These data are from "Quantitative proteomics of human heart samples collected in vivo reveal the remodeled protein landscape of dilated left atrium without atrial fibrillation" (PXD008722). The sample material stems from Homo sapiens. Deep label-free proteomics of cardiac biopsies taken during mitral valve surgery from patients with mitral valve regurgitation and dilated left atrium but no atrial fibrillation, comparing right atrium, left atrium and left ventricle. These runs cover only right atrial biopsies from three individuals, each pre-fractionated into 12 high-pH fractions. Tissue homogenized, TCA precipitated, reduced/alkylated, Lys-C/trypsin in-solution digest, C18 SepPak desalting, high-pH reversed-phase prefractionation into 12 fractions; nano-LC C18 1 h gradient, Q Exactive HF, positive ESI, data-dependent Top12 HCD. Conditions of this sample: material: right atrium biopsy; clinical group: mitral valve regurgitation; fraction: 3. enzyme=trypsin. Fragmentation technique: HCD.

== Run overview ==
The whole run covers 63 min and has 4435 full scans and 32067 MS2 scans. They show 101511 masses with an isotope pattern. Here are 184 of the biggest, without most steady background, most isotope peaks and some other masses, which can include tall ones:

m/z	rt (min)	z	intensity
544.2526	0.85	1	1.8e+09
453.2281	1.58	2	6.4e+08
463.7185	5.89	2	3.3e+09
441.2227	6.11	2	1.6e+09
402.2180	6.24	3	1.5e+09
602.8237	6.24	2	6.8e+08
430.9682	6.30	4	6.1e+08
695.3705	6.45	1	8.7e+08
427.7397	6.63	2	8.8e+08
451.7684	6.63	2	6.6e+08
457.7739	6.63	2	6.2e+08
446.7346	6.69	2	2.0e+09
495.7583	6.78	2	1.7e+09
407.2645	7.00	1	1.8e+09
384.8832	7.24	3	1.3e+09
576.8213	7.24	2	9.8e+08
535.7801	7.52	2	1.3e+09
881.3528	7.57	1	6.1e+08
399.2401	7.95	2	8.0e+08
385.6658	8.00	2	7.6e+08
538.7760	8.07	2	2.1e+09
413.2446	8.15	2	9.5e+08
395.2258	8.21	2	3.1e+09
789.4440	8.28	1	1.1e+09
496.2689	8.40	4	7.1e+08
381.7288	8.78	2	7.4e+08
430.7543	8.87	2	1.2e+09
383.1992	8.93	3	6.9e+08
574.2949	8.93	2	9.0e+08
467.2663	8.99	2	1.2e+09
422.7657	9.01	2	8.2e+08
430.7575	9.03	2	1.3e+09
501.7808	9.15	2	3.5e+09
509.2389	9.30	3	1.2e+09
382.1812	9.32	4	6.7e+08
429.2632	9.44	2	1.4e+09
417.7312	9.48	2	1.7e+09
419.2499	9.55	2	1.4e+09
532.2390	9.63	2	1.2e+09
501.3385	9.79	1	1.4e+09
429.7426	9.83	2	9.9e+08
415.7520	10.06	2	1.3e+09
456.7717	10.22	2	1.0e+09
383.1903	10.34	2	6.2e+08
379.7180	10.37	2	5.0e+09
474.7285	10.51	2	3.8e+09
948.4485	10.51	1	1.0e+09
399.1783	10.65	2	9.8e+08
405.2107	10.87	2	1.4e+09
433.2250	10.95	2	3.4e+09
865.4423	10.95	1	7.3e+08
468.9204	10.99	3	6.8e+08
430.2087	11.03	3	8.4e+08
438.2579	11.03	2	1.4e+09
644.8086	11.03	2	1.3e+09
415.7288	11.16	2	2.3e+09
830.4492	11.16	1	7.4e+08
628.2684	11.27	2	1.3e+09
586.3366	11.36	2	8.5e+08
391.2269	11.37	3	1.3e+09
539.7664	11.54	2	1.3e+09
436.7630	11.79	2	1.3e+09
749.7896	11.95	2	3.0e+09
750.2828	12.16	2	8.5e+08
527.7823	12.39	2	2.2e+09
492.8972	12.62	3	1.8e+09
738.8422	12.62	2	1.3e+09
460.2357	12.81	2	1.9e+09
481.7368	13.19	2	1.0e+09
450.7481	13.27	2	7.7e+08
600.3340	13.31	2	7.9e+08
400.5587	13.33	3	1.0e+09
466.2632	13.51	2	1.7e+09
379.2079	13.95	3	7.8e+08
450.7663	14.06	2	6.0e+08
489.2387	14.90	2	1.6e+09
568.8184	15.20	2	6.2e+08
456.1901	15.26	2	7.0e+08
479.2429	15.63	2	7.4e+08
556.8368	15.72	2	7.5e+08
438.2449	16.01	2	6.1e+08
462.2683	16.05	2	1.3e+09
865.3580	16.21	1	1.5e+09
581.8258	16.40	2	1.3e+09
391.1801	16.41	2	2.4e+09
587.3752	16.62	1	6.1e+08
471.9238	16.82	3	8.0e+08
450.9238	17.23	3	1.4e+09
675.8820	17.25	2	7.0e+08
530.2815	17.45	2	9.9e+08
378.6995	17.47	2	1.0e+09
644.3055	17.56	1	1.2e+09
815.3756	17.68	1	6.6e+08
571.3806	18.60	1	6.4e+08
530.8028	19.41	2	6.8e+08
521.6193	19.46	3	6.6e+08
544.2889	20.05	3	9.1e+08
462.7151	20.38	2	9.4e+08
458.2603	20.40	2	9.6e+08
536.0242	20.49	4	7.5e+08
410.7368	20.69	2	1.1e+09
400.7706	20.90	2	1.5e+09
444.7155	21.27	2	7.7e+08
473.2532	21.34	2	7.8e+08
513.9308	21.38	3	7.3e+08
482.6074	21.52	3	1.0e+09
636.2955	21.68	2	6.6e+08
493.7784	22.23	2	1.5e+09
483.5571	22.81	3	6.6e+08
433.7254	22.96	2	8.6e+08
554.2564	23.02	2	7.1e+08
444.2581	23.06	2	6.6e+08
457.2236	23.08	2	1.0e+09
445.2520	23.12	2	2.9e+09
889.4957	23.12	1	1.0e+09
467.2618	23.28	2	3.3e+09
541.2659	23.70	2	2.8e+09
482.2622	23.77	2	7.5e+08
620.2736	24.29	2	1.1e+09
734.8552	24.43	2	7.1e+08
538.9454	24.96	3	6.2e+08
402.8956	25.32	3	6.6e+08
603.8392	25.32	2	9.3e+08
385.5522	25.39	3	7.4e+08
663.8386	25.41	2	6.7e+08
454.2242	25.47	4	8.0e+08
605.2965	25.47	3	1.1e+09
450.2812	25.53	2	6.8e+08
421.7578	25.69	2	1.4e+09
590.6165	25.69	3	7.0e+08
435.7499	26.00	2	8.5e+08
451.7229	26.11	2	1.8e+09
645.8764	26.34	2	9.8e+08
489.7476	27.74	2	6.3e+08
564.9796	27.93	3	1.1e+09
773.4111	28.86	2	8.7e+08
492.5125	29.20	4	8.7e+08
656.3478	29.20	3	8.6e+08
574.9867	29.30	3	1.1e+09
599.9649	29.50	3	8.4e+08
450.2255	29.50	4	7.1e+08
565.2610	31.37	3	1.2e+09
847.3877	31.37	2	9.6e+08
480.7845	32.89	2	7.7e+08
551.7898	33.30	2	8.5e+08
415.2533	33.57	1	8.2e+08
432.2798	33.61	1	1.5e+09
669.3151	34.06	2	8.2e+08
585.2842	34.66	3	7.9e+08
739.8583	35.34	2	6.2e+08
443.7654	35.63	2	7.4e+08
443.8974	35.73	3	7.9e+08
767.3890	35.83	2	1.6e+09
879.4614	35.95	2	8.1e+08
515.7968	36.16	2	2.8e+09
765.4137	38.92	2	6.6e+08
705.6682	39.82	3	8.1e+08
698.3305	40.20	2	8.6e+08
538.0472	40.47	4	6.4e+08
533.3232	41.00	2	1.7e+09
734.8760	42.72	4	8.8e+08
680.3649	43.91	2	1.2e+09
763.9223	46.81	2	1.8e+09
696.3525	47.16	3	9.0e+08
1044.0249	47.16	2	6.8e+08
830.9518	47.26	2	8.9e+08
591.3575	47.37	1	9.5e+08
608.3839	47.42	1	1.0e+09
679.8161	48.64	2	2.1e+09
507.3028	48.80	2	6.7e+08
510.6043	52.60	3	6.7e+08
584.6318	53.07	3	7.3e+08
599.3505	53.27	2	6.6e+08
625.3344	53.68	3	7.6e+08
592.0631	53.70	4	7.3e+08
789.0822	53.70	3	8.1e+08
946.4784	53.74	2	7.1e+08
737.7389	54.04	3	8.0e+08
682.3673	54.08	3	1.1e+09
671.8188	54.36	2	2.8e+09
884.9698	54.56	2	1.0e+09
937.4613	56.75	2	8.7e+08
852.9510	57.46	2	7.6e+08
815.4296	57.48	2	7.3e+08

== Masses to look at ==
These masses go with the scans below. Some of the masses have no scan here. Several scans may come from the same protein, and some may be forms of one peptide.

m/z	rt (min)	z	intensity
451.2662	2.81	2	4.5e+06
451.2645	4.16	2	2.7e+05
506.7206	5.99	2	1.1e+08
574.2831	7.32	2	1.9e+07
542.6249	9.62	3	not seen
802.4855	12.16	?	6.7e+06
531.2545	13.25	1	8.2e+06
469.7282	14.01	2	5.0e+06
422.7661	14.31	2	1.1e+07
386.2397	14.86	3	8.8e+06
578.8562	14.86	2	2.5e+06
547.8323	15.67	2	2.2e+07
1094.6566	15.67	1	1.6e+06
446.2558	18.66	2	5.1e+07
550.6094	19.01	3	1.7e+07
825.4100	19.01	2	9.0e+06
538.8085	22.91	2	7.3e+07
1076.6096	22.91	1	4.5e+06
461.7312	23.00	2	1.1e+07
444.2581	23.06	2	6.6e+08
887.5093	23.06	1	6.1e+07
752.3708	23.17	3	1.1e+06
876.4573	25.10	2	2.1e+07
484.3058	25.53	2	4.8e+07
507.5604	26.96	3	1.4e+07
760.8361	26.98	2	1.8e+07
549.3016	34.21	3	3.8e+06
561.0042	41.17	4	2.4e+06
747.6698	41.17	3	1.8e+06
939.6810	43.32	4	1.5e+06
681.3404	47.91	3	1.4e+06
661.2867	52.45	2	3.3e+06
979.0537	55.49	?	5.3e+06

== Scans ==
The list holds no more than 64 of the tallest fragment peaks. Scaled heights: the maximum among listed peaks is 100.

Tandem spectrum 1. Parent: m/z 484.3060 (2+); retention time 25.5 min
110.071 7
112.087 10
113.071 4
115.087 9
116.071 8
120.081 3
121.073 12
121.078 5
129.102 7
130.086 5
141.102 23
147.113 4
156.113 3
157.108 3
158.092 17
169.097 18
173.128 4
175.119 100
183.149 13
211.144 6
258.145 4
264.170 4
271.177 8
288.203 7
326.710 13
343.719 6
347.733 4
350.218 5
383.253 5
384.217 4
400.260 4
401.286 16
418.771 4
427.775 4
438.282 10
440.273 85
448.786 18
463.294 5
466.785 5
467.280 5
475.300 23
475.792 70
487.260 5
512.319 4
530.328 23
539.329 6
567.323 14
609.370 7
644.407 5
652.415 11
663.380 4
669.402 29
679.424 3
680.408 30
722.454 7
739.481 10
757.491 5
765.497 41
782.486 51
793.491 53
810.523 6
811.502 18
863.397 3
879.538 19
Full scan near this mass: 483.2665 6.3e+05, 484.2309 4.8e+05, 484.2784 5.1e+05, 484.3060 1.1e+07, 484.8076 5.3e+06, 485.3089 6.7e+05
Fragment matches:
* 175.12 = y1 +R
* 288.20 = y2 +L
* 401.29 = y3 +L
* 530.33 = y4 +E
* 343.72 = y5²⁺ +R
* 400.26 = y6²⁺ +L
* 448.79 = y7²⁺ +P
* 169.10 = b2 +AP
* 438.28 = b4 +LR
* 567.32 = b5 +E
* 680.41 = b6 +L
* 793.49 = b7 +L
* 157.11 = y1-H2O
* 158.09 = y1-NH3
* 271.18 = y2-NH3
* 512.32 = y4-H2O
* 669.40 = y5-NH3
* 782.49 = y6-NH3
* 879.54 = y7-NH3
* 440.27 = y7-NH3²⁺
* 264.17 = b3-H2O
* 663.38 = b6-NH3
* 141.10 = a2
* 539.33 = a5
* 652.42 = a6
* 765.50 = a7
* 475.30 = p-H2O²⁺
* 475.79 = p-NH3²⁺
* 183.15 = internal PL-CO
* 211.14 = internal PL
* 609.37 = internal PLREL
* 722.45 = internal PLRELL
* 112.09 = imm(R-NH3)
Match: APLRELLR
Est. probability: 99%
Competing matches: -

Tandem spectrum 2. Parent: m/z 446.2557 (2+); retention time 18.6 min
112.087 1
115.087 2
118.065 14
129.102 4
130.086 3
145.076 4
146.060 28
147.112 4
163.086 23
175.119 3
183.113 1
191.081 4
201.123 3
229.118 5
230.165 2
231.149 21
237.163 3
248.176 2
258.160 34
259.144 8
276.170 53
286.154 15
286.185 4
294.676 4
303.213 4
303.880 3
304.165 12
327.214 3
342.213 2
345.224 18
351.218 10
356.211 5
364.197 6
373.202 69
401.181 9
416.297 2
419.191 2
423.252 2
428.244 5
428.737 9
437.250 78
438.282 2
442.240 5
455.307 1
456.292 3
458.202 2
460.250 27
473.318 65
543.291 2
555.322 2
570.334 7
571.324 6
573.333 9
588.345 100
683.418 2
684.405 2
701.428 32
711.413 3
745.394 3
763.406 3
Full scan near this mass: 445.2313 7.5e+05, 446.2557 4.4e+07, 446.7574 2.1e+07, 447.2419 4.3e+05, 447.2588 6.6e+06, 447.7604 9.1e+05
Fragment matches:
* 147.11 = y1 +K
* 303.21 = y2 +R
* 416.30 = y3 +I
* 473.32 = y4 +G
* 237.16 = y4²⁺
* 588.35 = y5 +D
* 294.68 = y5²⁺
* 701.43 = y6 +L
* 351.22 = y6²⁺
* 304.17 = b2 +W[Trp->Kynurenin]L
* 419.19 = b3 +D
* 745.39 = b6 +GIR
* 373.20 = b6²⁺
* 129.10 = y1-H2O
* 130.09 = y1-NH3
* 286.19 = y2-NH3
* 455.31 = y4-H2O
* 456.29 = y4-NH3
* 570.33 = y5-H2O
* 571.32 = y5-NH3
* 683.42 = y6-H2O
* 684.41 = y6-NH3
* 342.21 = y6-H2O²⁺
* 286.15 = b2-H2O
* 401.18 = b3-H2O
* 458.20 = b4-H2O
* 364.20 = b6-H2O²⁺
* 163.09 = a1
* 276.17 = a2
* 437.25 = p-H2O²⁺
* 201.12 = internal LD-CO
* 229.12 = internal LD
* 327.21 = internal GIR
* 442.24 = internal DGIR
* 112.09 = imm(R-NH3)
Match: W[Trp->Kynurenin]LDGIRK
Est. probability: 90%
Competing matches: -

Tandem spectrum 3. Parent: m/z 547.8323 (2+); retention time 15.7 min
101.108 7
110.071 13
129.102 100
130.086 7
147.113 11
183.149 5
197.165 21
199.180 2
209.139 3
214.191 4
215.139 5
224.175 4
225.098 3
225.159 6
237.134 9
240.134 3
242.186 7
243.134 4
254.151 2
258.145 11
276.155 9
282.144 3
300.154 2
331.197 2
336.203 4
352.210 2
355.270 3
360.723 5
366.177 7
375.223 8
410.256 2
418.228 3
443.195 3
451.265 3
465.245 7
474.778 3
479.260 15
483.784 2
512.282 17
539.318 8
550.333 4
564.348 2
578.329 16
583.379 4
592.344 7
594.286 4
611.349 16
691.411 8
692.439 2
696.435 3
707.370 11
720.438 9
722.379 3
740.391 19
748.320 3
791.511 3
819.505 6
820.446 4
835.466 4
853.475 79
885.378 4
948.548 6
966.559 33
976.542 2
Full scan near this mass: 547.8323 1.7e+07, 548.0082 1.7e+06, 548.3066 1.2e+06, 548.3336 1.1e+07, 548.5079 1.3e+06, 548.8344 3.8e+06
Fragment matches:
* 147.11 = y1 +K
* 276.16 = y2 +E
* 375.22 = y3 +V
* 512.28 = y4 +H
* 611.35 = y5 +V
* 740.39 = y6 +E
* 853.48 = y7 +I
* 966.56 = y8 +I
* 483.78 = y8²⁺
* 242.19 = b2 +KI
* 355.27 = b3 +I
* 583.38 = b5 +EV
* 720.44 = b6 +H
* 360.72 = b6²⁺
* 819.51 = b7 +V
* 410.26 = b7²⁺
* 948.55 = b8 +E
* 474.78 = b8²⁺
* 129.10 = y1-H2O
* 130.09 = y1-NH3
* 258.15 = y2-H2O
* 722.38 = y6-H2O
* 835.47 = y7-H2O
* 224.18 = b2-H2O
* 225.16 = b2-NH3
* 352.21 = b6-NH3²⁺
* 101.11 = a1
* 214.19 = a2
* 692.44 = a6
* 791.51 = a7
* 539.32 = p-NH3²⁺
* 209.14 = internal VH-CO
* 215.14 = internal IE-CO
* 237.13 = internal VH
* 243.13 = internal IE
* 336.20 = internal VHV
* 366.18 = internal EVH
* 465.25 = internal EVHV
* 479.26 = internal IEVH
* 110.07 = imm(H)
Match: KIIEVHVEK
Est. probability: 99%
Competing matches: -

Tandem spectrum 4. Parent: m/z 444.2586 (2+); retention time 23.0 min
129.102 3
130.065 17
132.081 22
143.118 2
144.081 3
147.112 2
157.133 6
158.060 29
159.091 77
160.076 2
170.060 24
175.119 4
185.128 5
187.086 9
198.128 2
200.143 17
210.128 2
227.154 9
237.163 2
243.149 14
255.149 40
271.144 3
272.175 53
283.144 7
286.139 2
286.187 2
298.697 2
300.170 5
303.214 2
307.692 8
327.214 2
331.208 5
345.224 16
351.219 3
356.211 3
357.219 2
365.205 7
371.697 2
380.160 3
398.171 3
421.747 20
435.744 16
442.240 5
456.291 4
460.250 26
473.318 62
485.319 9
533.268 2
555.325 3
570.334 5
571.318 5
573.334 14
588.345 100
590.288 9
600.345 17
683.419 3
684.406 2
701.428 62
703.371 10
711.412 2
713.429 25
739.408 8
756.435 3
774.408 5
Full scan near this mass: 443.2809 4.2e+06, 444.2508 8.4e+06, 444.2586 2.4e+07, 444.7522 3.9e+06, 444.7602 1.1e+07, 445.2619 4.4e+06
Compared with scan 2, the neutral mass is about 3.99 Da lighter. The peaks in common include that scan's y1, y2, y4, y4²⁺, y5, y6 and y6²⁺. Shifted by that mass: scan 2's b2 to 300.17.
Fragment matches:
* 147.11 = y1 +K
* 303.21 = y2 +R
* 473.32 = y4 +GI
* 237.16 = y4²⁺
* 588.35 = y5 +D
* 701.43 = y6 +L
* 351.22 = y6²⁺
* 300.17 = b2 +WL
* 129.10 = y1-H2O
* 286.19 = y2-NH3
* 456.29 = y4-NH3
* 570.33 = y5-H2O
* 571.32 = y5-NH3
* 683.42 = y6-H2O
* 684.41 = y6-NH3
* 272.18 = a2
* 435.74 = p-NH3²⁺
* 286.14 = internal LDG
* 327.21 = internal GIR
* 442.24 = internal DGIR
* 159.09 = imm(W)
Match: WLDGIRK
Est. probability: 99%
Competing matches: -

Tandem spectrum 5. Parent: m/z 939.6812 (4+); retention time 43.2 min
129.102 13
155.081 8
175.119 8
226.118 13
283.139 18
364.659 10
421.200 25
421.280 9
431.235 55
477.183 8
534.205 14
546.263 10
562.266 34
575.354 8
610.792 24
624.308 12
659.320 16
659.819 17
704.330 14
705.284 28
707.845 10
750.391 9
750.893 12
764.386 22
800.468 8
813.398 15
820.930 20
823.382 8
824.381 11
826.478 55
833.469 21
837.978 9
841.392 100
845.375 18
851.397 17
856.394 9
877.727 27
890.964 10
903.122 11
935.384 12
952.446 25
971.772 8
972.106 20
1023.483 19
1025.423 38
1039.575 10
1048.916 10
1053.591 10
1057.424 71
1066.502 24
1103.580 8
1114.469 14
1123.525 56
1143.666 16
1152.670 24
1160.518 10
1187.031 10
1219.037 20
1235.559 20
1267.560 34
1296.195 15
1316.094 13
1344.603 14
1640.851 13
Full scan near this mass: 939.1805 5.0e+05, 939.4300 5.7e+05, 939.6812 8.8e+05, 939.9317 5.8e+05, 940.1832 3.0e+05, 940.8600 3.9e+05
Fragment matches:
* 175.12 = y1 +R
* 431.24 = y4 +GAQ
* 546.26 = y5 +N[Deamidated]
* 704.33 = y7 +GT
* 851.40 = y8 +F
* 952.45 = y9 +T
* 1023.48 = y10 +A
* 935.38 = y17²⁺
* 1057.42 = y19²⁺ +PM[Oxidation]
* 705.28 = y19³⁺
* 1219.04 = y22²⁺ +PLL
* 1267.56 = y23²⁺ +P
* 845.38 = y23³⁺
* 1316.09 = y24²⁺ +P
* 877.73 = y24³⁺
* 1344.60 = y25²⁺ +G
* 971.77 = y27³⁺ +PQ
* 477.18 = b4
* 534.21 = b5 +G
* 364.66 = b7²⁺ +PP
* 841.39 = b8 +L
* 421.20 = b8²⁺
* 1066.50 = b10 +PQ
* 1123.53 = b11 +G
* 562.27 = b11²⁺
* 610.79 = b12²⁺ +P
* 659.32 = b13²⁺ +P
* 707.85 = b14²⁺ +P
* 764.39 = b15²⁺ +L
* 1640.85 = b16 +L
* 820.93 = b16²⁺
* 1025.42 = y19-CH4SO²⁺
* 1048.92 = y19-NH3²⁺
* 1187.03 = y22-CH4SO²⁺
* 1235.56 = y23-CH4SO²⁺
* 823.38 = b8-H2O
* 813.40 = a8
* 155.08 = internal GP
* 226.12 = internal PQ
* 283.14 = internal PQG
* 421.28 = internal PPLL
* 659.82 = b13²⁺ isotope
* 824.38 = b8-H2O isotope
* 972.11 = y27³⁺ isotope
Match: DHSHGPPLPQGPPPLLPM[Oxidation]SC[Carbamidomethyl]SSC[Carbamidomethyl]QHATFGTN[Deamidated]GAQR isolated at M+2
Est. probability: 90%
Competing matches: -

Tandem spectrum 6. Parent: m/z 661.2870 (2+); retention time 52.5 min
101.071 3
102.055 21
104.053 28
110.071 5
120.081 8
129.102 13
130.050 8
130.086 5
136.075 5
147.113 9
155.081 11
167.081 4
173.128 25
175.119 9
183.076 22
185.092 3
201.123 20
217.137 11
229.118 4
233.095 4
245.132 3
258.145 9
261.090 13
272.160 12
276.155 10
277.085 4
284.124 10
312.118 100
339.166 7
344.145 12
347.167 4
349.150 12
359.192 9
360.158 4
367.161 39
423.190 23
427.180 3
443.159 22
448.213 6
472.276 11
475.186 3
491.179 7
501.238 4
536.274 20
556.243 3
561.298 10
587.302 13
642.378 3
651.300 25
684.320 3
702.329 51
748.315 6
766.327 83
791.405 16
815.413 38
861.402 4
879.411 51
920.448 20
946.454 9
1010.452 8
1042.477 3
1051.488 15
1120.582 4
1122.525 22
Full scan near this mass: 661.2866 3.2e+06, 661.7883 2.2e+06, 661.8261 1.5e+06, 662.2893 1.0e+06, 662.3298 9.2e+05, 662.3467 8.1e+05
Fragment matches:
* 147.11 = y1 +K
* 276.16 = y2 +E
* 423.19 = y3 +M[Oxidation]
* 536.27 = y4 +L
* 651.30 = y5 +D
* 766.33 = y6 +D
* 879.41 = y7 +L
* 1010.45 = y8 +M
* 183.08 = b2 +[Gln->pyro-Glu]-QA
* 312.12 = b3 +E
* 443.16 = b4 +M
* 556.24 = b5 +L
* 129.10 = y1-H2O
* 130.09 = y1-NH3
* 258.15 = y2-H2O
* 359.19 = y3-CH4SO
* 472.28 = y4-CH4SO
* 587.30 = y5-CH4SO
* 702.33 = y6-CH4SO
* 748.32 = y6-H2O
* 815.41 = y7-CH4SO
* 861.40 = y7-H2O
* 946.45 = y8-CH4SO
* 155.08 = a2
* 284.12 = a3
* 201.12 = internal LD-CO
* 217.14 = internal ML-CO
* 229.12 = internal LD
* 233.10 = internal EM-CO
* 245.13 = internal ML
* 261.09 = internal EM
* 277.09 = internal M[Oxidation]E
* 344.15 = internal LDD
* 360.16 = internal MLD
* 475.19 = internal MLDD
* 491.18 = internal DDLM[Oxidation]
* 101.07 = imm(Q)
* 102.06 = imm(E)
* 104.05 = imm(M)
Match: [Gln->pyro-Glu]-QAEMLDDLM[Oxidation]EK
Est. probability: 99%
Competing matches: -

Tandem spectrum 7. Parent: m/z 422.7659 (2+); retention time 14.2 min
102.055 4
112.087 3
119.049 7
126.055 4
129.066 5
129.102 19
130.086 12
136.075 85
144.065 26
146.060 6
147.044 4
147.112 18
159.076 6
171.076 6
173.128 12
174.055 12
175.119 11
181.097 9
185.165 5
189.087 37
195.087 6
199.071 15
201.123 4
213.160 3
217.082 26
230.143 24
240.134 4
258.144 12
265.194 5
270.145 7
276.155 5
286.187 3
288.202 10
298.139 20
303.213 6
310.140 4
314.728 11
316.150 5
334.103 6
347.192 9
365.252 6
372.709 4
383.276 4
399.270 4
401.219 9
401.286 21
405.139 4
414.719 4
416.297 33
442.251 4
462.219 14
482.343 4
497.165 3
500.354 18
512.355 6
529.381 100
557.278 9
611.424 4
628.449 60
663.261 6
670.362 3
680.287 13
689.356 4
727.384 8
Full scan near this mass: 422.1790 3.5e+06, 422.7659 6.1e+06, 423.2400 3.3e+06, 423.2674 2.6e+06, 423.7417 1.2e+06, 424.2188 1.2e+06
Fragment matches:
* 147.11 = y1 +K
* 303.21 = y2 +R
* 416.30 = y3 +L
* 529.38 = y4 +L
* 265.19 = y4²⁺
* 628.45 = y5 +V
* 314.73 = y5²⁺
* 365.25 = y6²⁺ +T
* 217.08 = b2 +DT
* 316.15 = b3 +V
* 129.10 = y1-H2O
* 130.09 = y1-NH3
* 286.19 = y2-NH3
* 399.27 = y3-NH3
* 512.36 = y4-NH3
* 611.42 = y5-NH3
* 199.07 = b2-H2O
* 298.14 = b3-H2O
* 189.09 = a2
* 173.13 = internal TV-CO
* 185.17 = internal VL-CO
* 201.12 = internal TV
* 213.16 = internal VL
* 383.28 = internal LLR
* 482.34 = internal VLLR
* 112.09 = imm(R-NH3)
Match: DTVLLRK
Est. probability: 99%
Competing matches: -

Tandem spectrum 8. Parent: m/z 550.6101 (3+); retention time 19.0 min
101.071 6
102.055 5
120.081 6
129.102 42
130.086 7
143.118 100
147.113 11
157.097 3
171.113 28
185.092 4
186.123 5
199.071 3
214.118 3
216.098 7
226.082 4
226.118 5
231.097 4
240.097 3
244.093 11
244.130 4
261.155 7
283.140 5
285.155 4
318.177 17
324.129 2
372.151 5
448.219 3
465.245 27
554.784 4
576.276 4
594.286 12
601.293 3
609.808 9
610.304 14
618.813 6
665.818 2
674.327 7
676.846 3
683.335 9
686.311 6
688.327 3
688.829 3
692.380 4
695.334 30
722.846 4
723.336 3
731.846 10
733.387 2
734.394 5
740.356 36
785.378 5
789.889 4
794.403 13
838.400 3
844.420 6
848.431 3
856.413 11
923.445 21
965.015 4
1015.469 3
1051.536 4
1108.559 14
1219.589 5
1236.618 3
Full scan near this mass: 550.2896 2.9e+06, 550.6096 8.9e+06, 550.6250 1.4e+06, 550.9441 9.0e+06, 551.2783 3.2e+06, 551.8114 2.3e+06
Fragment matches:
* 147.11 = y1 +K
* 261.16 = y2 +N
* 318.18 = y3 +G
* 465.25 = y4 +F
* 594.29 = y5 +E
* 695.33 = y6 +T
* 794.40 = y7 +V
* 923.45 = y8 +E
* 1051.54 = y9 +K
* 1108.56 = y10 +G
* 554.78 = y10²⁺
* 1236.62 = y11 +Q
* 618.81 = y11²⁺
* 683.34 = y12²⁺ +E
* 740.36 = y13²⁺ +N
* 789.89 = y14²⁺ +V
* 171.11 = b2 +AV
* 285.16 = b3 +N
* 856.41 = b8
* 129.10 = y1-H2O
* 130.09 = y1-NH3
* 244.13 = y2-NH3
* 448.22 = y4-NH3
* 576.28 = y5-H2O
* 1219.59 = y11-NH3
* 609.81 = y11-H2O²⁺
* 610.30 = y11-NH3²⁺
* 674.33 = y12-H2O²⁺
* 731.85 = y13-NH3²⁺
* 838.40 = b8-H2O
* 143.12 = a2
* 186.12 = internal GK
* 214.12 = internal VN
* 216.10 = internal NE-CO
* 226.08 = internal NE-H2O
* 231.10 = internal TE
* 244.09 = internal NE
* 372.15 = internal NEQ
* 101.07 = imm(Q)
* 102.06 = imm(E)
* 120.08 = imm(F)
Match: AVNEQGKEVTEFGNK
Est. probability: 99%
Competing matches: -

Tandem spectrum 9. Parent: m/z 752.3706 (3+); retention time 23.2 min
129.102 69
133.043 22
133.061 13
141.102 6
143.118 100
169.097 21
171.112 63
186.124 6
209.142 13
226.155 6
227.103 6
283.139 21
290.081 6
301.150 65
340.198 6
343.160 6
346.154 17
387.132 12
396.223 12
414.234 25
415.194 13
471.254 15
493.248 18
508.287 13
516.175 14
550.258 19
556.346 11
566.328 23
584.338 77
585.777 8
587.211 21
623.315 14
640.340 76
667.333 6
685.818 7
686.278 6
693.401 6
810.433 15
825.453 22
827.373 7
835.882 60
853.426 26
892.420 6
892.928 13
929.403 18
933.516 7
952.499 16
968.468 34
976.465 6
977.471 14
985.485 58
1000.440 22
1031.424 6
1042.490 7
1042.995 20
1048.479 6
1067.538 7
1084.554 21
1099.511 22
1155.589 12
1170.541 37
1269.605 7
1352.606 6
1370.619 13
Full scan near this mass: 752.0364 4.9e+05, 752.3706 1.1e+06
Fragment matches: no ion series assigned
Match: none found

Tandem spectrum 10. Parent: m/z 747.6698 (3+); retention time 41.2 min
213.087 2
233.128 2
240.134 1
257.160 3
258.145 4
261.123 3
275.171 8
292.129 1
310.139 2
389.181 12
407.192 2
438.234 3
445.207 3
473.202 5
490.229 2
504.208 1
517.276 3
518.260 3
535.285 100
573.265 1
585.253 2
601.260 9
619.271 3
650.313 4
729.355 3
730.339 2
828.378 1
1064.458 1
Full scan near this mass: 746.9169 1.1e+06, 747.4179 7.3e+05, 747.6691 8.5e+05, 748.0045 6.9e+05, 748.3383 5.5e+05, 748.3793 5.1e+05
Fragment matches:
* 828.38 = y6
* 1064.46 = y17²⁺
* 585.25 = b10²⁺
Match: IDDGHRLC[Carbamidomethyl]SDLMNC[Carbamidomethyl]LHER
Est. probability: 60%
Competing matches: -

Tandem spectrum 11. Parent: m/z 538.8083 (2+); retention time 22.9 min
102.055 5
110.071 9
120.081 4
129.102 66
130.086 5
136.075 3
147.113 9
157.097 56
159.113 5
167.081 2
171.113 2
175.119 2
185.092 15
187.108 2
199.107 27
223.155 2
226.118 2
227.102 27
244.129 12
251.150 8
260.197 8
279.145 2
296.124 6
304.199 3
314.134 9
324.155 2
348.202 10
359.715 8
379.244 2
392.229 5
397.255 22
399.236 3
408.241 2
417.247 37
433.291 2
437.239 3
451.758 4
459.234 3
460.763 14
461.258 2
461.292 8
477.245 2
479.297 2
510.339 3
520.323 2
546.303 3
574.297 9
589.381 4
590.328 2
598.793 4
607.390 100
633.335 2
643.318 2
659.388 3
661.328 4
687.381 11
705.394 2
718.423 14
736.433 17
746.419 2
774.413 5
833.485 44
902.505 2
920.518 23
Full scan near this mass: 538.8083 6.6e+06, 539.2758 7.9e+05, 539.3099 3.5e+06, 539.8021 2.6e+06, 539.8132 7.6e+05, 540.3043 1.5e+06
Fragment matches:
* 147.11 = y1 +K
* 260.20 = y2 +L
* 397.26 = y3 +H
* 510.34 = y4 +I
* 607.39 = y5 +P
* 304.20 = y5²⁺
* 736.43 = y6 +E
* 833.49 = y7 +P
* 417.25 = y7²⁺
* 920.52 = y8 +S
* 460.76 = y8²⁺
* 157.10 = b2 +GV
* 244.13 = b3 +S
* 130.09 = y1-NH3
* 379.24 = y3-H2O
* 718.42 = y6-H2O
* 359.72 = y6-H2O²⁺
* 408.24 = y7-H2O²⁺
* 902.51 = y8-H2O
* 451.76 = y8-H2O²⁺
* 226.12 = b3-H2O
* 129.10 = a2
* 159.11 = internal VS-CO
* 167.08 = internal SP-H2O
* 185.09 = internal SP
* 187.11 = internal VS
* 199.11 = internal PE-CO
* 223.16 = internal IH-CO
* 227.10 = internal PE
* 251.15 = internal IH
* 296.12 = internal SPE-H2O
* 314.13 = internal SPE
* 324.16 = internal PEP
* 348.20 = internal PIH
* 437.24 = internal PEPI
* 477.25 = internal EPIH
* 574.30 = internal PEPIH
* 687.38 = internal PEPIHL
* 102.06 = imm(E)
* 110.07 = imm(H)
Match: GVSPEPIHLK
Est. probability: 99%
Competing matches: -

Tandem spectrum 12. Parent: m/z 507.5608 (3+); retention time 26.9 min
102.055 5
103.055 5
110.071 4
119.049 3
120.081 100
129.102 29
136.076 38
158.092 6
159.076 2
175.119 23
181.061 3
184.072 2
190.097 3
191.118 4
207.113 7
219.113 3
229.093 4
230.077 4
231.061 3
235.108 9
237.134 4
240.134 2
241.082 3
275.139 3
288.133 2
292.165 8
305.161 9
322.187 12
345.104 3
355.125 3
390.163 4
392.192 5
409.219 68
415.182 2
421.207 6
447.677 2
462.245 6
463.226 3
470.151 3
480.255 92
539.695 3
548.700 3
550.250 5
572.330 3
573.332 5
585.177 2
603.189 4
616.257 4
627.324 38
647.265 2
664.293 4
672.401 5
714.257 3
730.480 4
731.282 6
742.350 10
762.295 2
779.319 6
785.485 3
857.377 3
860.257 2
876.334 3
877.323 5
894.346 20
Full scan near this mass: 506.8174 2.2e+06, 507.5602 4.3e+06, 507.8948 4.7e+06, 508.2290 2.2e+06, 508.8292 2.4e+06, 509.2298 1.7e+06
Fragment matches:
* 175.12 = y1 +R
* 322.19 = y2 +F
* 409.22 = y3 +S
* 480.26 = y4 +A
* 627.32 = y5 +F
* 742.35 = y6 +D
* 857.38 = y7 +D
* 292.17 = b2 +YK
* 421.21 = b3 +E
* 550.25 = b4 +E
* 664.29 = b5 +N
* 779.32 = b6 +D
* 390.16 = b6²⁺
* 894.35 = b7 +D
* 447.68 = b7²⁺
* 158.09 = y1-NH3
* 305.16 = y2-NH3
* 392.19 = y3-NH3
* 462.25 = y4-H2O
* 463.23 = y4-NH3
* 275.14 = b2-NH3
* 647.27 = b5-NH3
* 762.30 = b6-NH3
* 876.33 = b7-H2O
* 877.32 = b7-NH3
* 159.08 = internal AS
* 191.12 = internal FA-CO
* 207.11 = internal SF-CO
* 219.11 = internal FA
* 230.08 = internal ND
* 231.06 = internal DD
* 235.11 = internal SF
* 345.10 = internal NDD
* 102.06 = imm(E)
* 120.08 = imm(F)
* 136.08 = imm(Y)
Match: YKEENDDFASFR
Est. probability: 90%
Competing matches: KYEENDDFASFR (10%)

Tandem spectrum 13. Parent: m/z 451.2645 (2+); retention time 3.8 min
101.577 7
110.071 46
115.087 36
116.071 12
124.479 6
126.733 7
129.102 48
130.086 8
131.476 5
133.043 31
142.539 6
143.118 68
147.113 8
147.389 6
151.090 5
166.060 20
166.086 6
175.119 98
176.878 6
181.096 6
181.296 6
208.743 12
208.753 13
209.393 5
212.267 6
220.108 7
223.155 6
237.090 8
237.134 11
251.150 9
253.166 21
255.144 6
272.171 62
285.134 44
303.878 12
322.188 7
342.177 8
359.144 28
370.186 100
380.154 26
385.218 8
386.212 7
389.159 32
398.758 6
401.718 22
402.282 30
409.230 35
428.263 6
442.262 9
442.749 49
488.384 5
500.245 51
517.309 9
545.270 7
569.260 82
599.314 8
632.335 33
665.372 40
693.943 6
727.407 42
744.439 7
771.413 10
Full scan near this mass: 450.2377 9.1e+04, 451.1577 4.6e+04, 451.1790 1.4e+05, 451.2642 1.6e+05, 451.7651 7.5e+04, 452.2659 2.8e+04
Fragment matches:
* 175.12 = y1 +R
* 402.28 = y3 +VK
* 517.31 = y4 +D
* 632.34 = y5 +D
* 385.22 = b3 +IRD
* 500.25 = b4 +D
* 599.31 = b5 +V
* 727.41 = b6 +K
* 771.41 = y6-NH3
* 386.21 = y6-NH3²⁺
* 253.17 = b2-NH3
* 442.26 = p-H2O²⁺
* 442.75 = p-NH3²⁺
Match: IRDDVKR
Est. probability: 95%
Competing matches: -

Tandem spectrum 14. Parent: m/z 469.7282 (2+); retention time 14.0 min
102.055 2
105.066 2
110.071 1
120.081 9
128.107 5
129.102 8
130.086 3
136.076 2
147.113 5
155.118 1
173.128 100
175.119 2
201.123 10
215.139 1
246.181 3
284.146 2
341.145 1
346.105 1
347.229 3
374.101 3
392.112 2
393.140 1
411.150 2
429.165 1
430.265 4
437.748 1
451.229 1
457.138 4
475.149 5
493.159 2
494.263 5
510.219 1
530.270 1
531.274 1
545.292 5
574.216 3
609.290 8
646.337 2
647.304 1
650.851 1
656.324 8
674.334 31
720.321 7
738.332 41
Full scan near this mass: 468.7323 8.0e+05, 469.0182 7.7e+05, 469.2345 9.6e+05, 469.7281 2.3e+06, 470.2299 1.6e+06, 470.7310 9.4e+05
Fragment matches:
* 147.11 = y1 +K
* 246.18 = y2 +V
* 347.23 = y3 +T
* 494.26 = y4 +M[Oxidation]
* 609.29 = y5 +D
* 738.33 = y6 +E
* 201.12 = b2 +SI
* 129.10 = y1-H2O
* 130.09 = y1-NH3
* 430.27 = y4-CH4SO
* 545.29 = y5-CH4SO
* 674.33 = y6-CH4SO
* 720.32 = y6-H2O
* 574.22 = b5-H2O
* 173.13 = a2
* 374.10 = internal EDM[Oxidation]-H2O
* 392.11 = internal EDM[Oxidation]
* 493.16 = internal EDM[Oxidation]T
* 102.06 = imm(E)
Match: SIEDM[Oxidation]TVK
Est. probability: 99%
Competing matches: -

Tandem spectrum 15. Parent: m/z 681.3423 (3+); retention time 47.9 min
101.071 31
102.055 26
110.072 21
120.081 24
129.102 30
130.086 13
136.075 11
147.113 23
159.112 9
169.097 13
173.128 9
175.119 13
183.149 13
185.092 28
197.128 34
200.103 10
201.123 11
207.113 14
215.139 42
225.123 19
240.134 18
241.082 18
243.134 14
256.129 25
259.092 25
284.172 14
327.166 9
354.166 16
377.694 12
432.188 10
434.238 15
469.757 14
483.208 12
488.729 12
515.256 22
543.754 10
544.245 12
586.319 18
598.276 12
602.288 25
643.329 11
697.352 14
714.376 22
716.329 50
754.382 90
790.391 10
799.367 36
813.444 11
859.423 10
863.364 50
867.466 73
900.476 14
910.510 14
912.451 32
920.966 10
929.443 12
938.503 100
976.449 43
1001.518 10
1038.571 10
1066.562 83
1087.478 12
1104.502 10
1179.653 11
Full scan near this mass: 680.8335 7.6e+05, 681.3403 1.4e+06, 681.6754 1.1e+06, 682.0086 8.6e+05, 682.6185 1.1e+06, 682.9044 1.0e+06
Fragment matches:
* 147.11 = y1 +K
* 284.17 = y2 +H
* 515.26 = y5 +SGS
* 602.29 = y6 +S
* 716.33 = y7 +N
* 863.36 = y8 +M[Oxidation]
* 432.19 = y8²⁺
* 976.45 = y9 +L
* 488.73 = y9²⁺
* 1104.50 = y10 +Q
* 185.09 = b2 +[Acetyl]-AA
* 256.13 = b3 +A
* 754.38 = b7
* 377.69 = b7²⁺
* 867.47 = b8 +L
* 434.24 = b8²⁺
* 938.50 = b9 +A
* 469.76 = b9²⁺
* 1066.56 = b10 +Q
* 1179.65 = b11 +L
* 129.10 = y1-H2O
* 130.09 = y1-NH3
* 799.37 = y8-CH4SO
* 912.45 = y9-CH4SO
* 1087.48 = y10-NH3
* 543.75 = y10-H2O²⁺
* 544.25 = y10-NH3²⁺
* 910.51 = a9
* 1038.57 = a10
* 200.10 = internal AQ
* 101.07 = imm(Q)
* 110.07 = imm(H)
Match: [Acetyl]-AAAVRQDLAQLM[Oxidation]NSSGSHK
Est. probability: 99%
Competing matches: -

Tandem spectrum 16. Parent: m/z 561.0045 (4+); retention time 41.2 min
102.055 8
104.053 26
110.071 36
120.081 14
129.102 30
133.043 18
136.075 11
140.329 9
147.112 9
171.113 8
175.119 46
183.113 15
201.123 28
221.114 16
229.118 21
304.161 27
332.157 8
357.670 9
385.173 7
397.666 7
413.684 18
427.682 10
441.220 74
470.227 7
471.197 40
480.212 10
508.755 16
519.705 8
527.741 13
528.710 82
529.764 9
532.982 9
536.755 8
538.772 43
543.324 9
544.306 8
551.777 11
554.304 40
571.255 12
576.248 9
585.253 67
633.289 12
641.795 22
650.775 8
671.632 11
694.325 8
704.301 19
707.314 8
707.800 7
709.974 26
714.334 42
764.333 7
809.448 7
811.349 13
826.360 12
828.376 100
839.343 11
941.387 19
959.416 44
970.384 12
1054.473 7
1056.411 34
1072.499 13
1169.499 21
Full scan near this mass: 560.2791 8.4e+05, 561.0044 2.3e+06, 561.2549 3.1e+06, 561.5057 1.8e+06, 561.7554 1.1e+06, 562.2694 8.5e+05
Fragment matches:
* 175.12 = y1 +R
* 304.16 = y2 +E
* 441.22 = y3 +H
* 221.11 = y3²⁺
* 554.30 = y4 +L
* 714.33 = y5 +C[Carbamidomethyl]
* 357.67 = y5²⁺
* 828.38 = y6 +N
* 959.42 = y7 +M
* 480.21 = y7²⁺
* 1072.50 = y8 +L
* 536.76 = y8²⁺
* 633.29 = y15³⁺
* 671.63 = y16³⁺ +D
* 709.97 = y17³⁺ +D
* 229.12 = b2 +ID
* 694.33 = b6
* 1054.47 = b9 +LC[Carbamidomethyl]S
* 527.74 = b9²⁺
* 1169.50 = b10 +D
* 585.25 = b10²⁺
* 641.80 = b11²⁺ +L
* 707.31 = b12²⁺ +M
* 764.33 = b13²⁺ +N
* 811.35 = y6-NH3
* 576.25 = b10-H2O²⁺
* 201.12 = a2
* 102.06 = imm(E)
* 104.05 = imm(M)
* 110.07 = imm(H)
* 133.04 = imm(C(cam))
Match: IDDGHRLC[Carbamidomethyl]SDLMNC[Carbamidomethyl]LHER
Est. probability: 99%
Competing matches: -

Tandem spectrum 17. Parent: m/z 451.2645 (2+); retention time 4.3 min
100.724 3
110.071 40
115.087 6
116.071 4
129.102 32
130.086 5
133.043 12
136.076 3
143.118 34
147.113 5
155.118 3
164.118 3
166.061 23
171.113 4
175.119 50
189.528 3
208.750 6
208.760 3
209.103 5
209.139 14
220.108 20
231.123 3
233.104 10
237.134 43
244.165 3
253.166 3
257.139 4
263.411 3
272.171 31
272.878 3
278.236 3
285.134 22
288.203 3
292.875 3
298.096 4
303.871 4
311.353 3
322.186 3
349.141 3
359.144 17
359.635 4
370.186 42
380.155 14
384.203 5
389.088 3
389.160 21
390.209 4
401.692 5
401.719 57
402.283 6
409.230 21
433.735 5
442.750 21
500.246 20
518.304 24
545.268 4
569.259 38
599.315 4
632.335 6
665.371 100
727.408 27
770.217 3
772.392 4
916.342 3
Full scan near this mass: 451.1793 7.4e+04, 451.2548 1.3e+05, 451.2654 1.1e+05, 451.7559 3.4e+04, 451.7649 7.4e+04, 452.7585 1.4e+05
Same precursor as scan 13. Recurring here: that scan's b4, b5, b6, y1, y3 and y5.
Fragment matches:
* 175.12 = y1 +R
* 402.28 = y3 +VK
* 632.34 = y5 +DD
* 500.25 = b4
* 599.32 = b5 +V
* 727.41 = b6 +K
* 253.17 = b2-NH3
* 442.75 = p-NH3²⁺
Match: IRDDVKR
Est. probability: 75%
Competing matches: -

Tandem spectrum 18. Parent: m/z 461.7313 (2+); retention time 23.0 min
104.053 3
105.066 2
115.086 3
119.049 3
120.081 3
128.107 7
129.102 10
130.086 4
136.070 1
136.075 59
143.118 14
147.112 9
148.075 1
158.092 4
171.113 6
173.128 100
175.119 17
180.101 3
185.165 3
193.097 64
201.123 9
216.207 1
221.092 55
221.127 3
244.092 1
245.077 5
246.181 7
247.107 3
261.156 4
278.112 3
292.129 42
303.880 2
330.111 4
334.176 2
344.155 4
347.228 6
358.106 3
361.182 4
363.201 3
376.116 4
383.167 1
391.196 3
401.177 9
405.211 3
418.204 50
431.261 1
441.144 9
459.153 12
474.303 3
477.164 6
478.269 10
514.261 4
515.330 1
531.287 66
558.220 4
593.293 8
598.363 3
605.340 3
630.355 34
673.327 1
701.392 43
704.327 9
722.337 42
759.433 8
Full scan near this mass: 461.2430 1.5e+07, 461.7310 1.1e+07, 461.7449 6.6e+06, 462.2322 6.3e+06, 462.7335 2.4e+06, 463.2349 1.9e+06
Compared with scan 14, the neutral mass is about 15.99 Da lighter. The peaks in common include that scan's b2, y1, y2 and y3. Shifted by that mass: scan 14's y4 to 478.27, y5 to 593.29, y6 to 722.34.
Fragment matches:
* 147.11 = y1 +K
* 246.18 = y2 +V
* 347.23 = y3 +T
* 478.27 = y4 +M
* 593.29 = y5 +D
* 722.34 = y6 +E
* 201.12 = b2 +SI
* 129.10 = y1-H2O
* 130.09 = y1-NH3
* 704.33 = y6-H2O
* 558.22 = b5-H2O
* 173.13 = a2
* 358.11 = internal EDM-H2O
* 376.12 = internal EDM
* 477.16 = internal EDMT
* 104.05 = imm(M)
Match: SIEDMTVK
Est. probability: 99%
Competing matches: -

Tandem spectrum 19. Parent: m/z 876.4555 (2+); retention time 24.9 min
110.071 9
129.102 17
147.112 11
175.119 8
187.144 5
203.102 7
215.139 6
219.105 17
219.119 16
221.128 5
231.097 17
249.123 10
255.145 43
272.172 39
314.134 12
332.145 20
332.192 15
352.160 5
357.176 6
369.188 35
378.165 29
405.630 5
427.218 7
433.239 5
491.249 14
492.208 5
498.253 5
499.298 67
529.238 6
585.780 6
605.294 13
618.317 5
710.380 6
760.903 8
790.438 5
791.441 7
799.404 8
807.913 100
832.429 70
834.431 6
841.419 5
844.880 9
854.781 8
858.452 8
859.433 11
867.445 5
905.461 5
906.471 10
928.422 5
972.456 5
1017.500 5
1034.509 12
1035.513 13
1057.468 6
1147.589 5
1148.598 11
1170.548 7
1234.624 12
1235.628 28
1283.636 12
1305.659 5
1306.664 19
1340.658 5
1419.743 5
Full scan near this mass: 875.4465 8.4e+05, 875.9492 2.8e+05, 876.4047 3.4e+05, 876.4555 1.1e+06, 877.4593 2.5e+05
Fragment matches:
* 147.11 = y1 +K
* 332.19 = y3 +NA
* 433.24 = y4 +T
* 790.44 = y7 +TKQ
* 905.46 = y8 +D
* 1034.51 = y9 +E
* 1147.59 = y10 +L
* 1234.62 = y11 +S
* 1305.66 = y12 +A
* 231.10 = b2 +TE
* 332.15 = b3 +T
* 129.10 = y1-H2O
* 314.13 = b3-H2O
* 427.22 = b4-H2O
* 498.25 = b5-H2O
* 203.10 = a2
* 791.44 = y7 isotope
* 906.47 = y8 isotope
* 1035.51 = y9 isotope
* 1148.60 = y10 isotope
* 1235.63 = y11 isotope
* 1306.66 = y12 isotope
Match: TETLASLEDTKQTNAK isolated at M+2
Est. probability: 90%
Competing matches: -

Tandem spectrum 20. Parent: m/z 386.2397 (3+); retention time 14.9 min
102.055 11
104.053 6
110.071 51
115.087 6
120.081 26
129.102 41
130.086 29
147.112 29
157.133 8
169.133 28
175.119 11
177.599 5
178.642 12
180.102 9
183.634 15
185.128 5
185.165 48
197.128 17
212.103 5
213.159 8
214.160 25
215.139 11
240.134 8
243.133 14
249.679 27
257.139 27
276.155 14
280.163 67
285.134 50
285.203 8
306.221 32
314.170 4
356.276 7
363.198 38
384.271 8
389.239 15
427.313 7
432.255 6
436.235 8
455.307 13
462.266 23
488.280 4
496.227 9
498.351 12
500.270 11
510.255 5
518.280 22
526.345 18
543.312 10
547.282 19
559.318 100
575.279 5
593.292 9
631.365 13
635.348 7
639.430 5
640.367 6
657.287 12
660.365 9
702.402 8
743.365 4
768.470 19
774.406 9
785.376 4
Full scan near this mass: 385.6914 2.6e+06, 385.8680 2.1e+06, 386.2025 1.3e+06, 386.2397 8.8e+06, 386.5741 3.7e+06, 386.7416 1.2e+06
Fragment matches:
* 147.11 = y1 +K
* 276.16 = y2 +E
* 389.24 = y3 +I
* 518.28 = y4 +E
* 631.37 = y5 +L
* 702.40 = y6 +A
* 285.20 = b2 +RK
* 384.27 = b3 +V
* 455.31 = b4 +A
* 526.35 = b5 +A
* 639.43 = b6 +L
* 768.47 = b7 +E
* 129.10 = y1-H2O
* 130.09 = y1-NH3
* 500.27 = y4-H2O
* 183.63 = b3-H2O²⁺
* 356.28 = a3
* 427.31 = a4
* 498.35 = a5
* 314.17 = internal ALE
* 102.06 = imm(E)
Match: RKVAALEIEK
Est. probability: 99%
Competing matches: -
Likely also present: HFPNIDREK (3+), giving b2 285.13, y3 432.26, b4 496.23, y4 547.28, y5 660.37, y6 774.41

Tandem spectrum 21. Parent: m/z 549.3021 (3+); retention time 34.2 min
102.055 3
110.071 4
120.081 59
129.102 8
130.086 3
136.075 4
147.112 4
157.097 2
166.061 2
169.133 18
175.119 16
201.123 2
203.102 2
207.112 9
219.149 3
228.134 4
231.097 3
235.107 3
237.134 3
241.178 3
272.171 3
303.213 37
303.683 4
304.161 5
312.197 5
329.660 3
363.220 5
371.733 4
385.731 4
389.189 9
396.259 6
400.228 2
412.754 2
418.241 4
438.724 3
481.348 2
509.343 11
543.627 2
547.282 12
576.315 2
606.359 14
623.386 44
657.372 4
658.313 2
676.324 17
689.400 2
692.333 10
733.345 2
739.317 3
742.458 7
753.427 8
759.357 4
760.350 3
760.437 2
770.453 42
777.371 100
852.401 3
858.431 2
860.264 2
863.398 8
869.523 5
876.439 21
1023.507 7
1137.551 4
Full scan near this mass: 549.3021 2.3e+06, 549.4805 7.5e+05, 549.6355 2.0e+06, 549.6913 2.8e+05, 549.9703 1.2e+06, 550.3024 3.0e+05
Fragment matches: no ion series assigned
Match: unidentified

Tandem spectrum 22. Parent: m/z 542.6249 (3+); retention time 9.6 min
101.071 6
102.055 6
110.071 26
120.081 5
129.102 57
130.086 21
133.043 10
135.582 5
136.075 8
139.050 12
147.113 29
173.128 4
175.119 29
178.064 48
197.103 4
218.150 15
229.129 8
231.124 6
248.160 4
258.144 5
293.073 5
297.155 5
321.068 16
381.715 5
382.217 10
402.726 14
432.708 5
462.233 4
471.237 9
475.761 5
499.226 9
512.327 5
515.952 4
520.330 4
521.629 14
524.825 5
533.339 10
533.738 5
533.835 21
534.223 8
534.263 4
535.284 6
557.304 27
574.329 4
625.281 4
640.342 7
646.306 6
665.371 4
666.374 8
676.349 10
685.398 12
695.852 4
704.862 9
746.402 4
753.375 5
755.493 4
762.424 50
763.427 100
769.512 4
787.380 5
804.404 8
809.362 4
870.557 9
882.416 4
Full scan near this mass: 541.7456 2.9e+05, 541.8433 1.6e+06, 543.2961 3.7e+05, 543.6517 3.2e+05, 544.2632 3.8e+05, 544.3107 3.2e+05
Fragment matches:
* 147.11 = y1 +K
* 218.15 = y2 +A
* 676.35 = y6
* 804.40 = y7 +Q
* 471.24 = y8²⁺ +H
* 535.28 = y9²⁺ +K
* 557.30 = b5
* 685.40 = b6 +K
* 475.76 = b8²⁺ +HQ
* 640.34 = b11²⁺ +SIE
* 704.86 = b12²⁺ +E
* 129.10 = y1-H2O
* 130.09 = y1-NH3
* 787.38 = y7-NH3
* 462.23 = y8-H2O²⁺
* 402.73 = b7-H2O²⁺
* 695.85 = b12-H2O²⁺
* 101.07 = imm(Q)
* 102.06 = imm(E)
* 110.07 = imm(H)
Match: ARLTDKHQSIEEAK
Est. probability: 99%
Competing matches: -

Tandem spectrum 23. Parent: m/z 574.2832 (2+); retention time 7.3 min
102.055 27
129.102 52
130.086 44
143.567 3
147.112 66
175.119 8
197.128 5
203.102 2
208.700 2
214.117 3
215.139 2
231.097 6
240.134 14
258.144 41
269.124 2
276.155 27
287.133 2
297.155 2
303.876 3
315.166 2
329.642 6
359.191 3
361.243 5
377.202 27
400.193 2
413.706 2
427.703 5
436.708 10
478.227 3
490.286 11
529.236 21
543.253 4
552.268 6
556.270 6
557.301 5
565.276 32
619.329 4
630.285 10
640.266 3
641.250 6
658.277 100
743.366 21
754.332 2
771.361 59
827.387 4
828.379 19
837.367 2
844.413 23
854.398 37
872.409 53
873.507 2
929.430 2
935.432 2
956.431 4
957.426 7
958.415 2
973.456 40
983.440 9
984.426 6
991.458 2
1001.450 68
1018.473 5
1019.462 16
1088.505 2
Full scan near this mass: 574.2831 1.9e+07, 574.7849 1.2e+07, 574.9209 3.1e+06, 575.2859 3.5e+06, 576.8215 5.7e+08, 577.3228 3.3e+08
Fragment matches:
* 147.11 = y1 +K
* 276.16 = y2 +E
* 377.20 = y3 +T
* 490.29 = y4 +L
* 619.33 = y5 +E
* 991.46 = y8 +ENE
* 400.19 = b3 +REN
* 529.24 = b4 +E
* 658.28 = b5 +E
* 329.64 = b5²⁺
* 771.36 = b6 +L
* 872.41 = b7 +T
* 436.71 = b7²⁺
* 1001.45 = b8 +E
* 129.10 = y1-H2O
* 130.09 = y1-NH3
* 258.14 = y2-H2O
* 359.19 = y3-H2O
* 269.12 = b2-NH3
* 640.27 = b5-H2O
* 641.25 = b5-NH3
* 754.33 = b6-NH3
* 854.40 = b7-H2O
* 427.70 = b7-H2O²⁺
* 983.44 = b8-H2O
* 984.43 = b8-NH3
* 630.29 = a5
* 743.37 = a6
* 844.41 = a7
* 973.46 = a8
* 565.28 = p-H2O²⁺
* 197.13 = internal LT-H2O
* 203.10 = internal TE-CO
* 215.14 = internal LT
* 231.10 = internal TE
* 102.06 = imm(E)
Match: RENEELTEK
Est. probability: 99%
Competing matches: -

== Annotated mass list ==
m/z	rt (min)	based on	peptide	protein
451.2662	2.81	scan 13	IRDDVKR	USP9X
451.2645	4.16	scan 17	IRDDVKR (uncertain)	USP9X, if the peptide is right
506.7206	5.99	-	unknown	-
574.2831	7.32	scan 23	RENEELTEK	ROCK1
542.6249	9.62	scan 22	ARLTDKHQSIEEAK	ROCK1
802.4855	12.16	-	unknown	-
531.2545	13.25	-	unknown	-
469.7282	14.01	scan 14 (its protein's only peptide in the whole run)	SIEDM[Oxidation]TVK	CLIP1 (rests on one peptide)
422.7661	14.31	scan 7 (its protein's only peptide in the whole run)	DTVLLRK	DPP3 (rests on one peptide)
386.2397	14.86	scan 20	RKVAALEIEK	VAC14
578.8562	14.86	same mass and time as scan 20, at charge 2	RKVAALEIEK	VAC14
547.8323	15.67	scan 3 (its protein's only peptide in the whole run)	KIIEVHVEK	DNAJA4 (rests on one peptide)
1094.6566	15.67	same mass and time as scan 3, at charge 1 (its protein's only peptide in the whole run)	KIIEVHVEK	DNAJA4 (rests on one peptide)
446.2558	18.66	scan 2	W[Trp->Kynurenin]LDGIRK	UQCRB
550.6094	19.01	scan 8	AVNEQGKEVTEFGNK	PTGES2
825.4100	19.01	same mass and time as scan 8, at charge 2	AVNEQGKEVTEFGNK	PTGES2
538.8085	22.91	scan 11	GVSPEPIHLK	DNM1L
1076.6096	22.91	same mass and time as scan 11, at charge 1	GVSPEPIHLK	DNM1L
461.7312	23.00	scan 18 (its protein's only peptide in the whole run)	SIEDMTVK	CLIP1 (rests on one peptide)
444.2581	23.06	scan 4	WLDGIRK	UQCRB
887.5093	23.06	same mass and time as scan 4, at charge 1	WLDGIRK	UQCRB
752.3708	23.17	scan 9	unknown	-
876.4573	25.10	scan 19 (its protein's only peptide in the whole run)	TETLASLEDTKQTNAK isolated at M+2	CLIP1 (rests on one peptide)
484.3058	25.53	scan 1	APLRELLR	ILK
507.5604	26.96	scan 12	YKEENDDFASFR	HRG
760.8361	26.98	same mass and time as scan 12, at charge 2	YKEENDDFASFR	HRG
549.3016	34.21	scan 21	unknown	-
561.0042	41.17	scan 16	IDDGHRLC[Carbamidomethyl]SDLMNC[Carbamidomethyl]LHER	PACSIN2
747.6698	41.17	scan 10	IDDGHRLC[Carbamidomethyl]SDLMNC[Carbamidomethyl]LHER (uncertain)	PACSIN2, if the peptide is right
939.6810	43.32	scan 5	DHSHGPPLPQGPPPLLPM[Oxidation]SC[Carbamidomethyl]SSC[Carbamidomethyl]QHATFGTN[Deamidated]GAQR isolated at M+2	HRG
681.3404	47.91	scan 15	[Acetyl]-AAAVRQDLAQLM[Oxidation]NSSGSHK	COPS4
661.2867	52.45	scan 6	[Gln->pyro-Glu]-QAEMLDDLM[Oxidation]EK	AK2
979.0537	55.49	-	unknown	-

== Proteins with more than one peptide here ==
- Scans 5 and 12: 2 peptides of Histidine-rich glycoprotein (HRG, P04196). These scans cover residues 165-176 and 305-339 of its 525 residues.
- Scans 14, 18 and 19: 2 peptides of CAP-Gly domain-containing linker protein 1 (CLIP1, P30622). These scans cover residues 978-985 and 1103-1118 of its 1438 residues.
- Scans 22 and 23: 2 peptides of Rho-associated protein kinase 1 (ROCK1, Q13464). These scans cover residues 696-709 and 957-965 of its 1354 residues.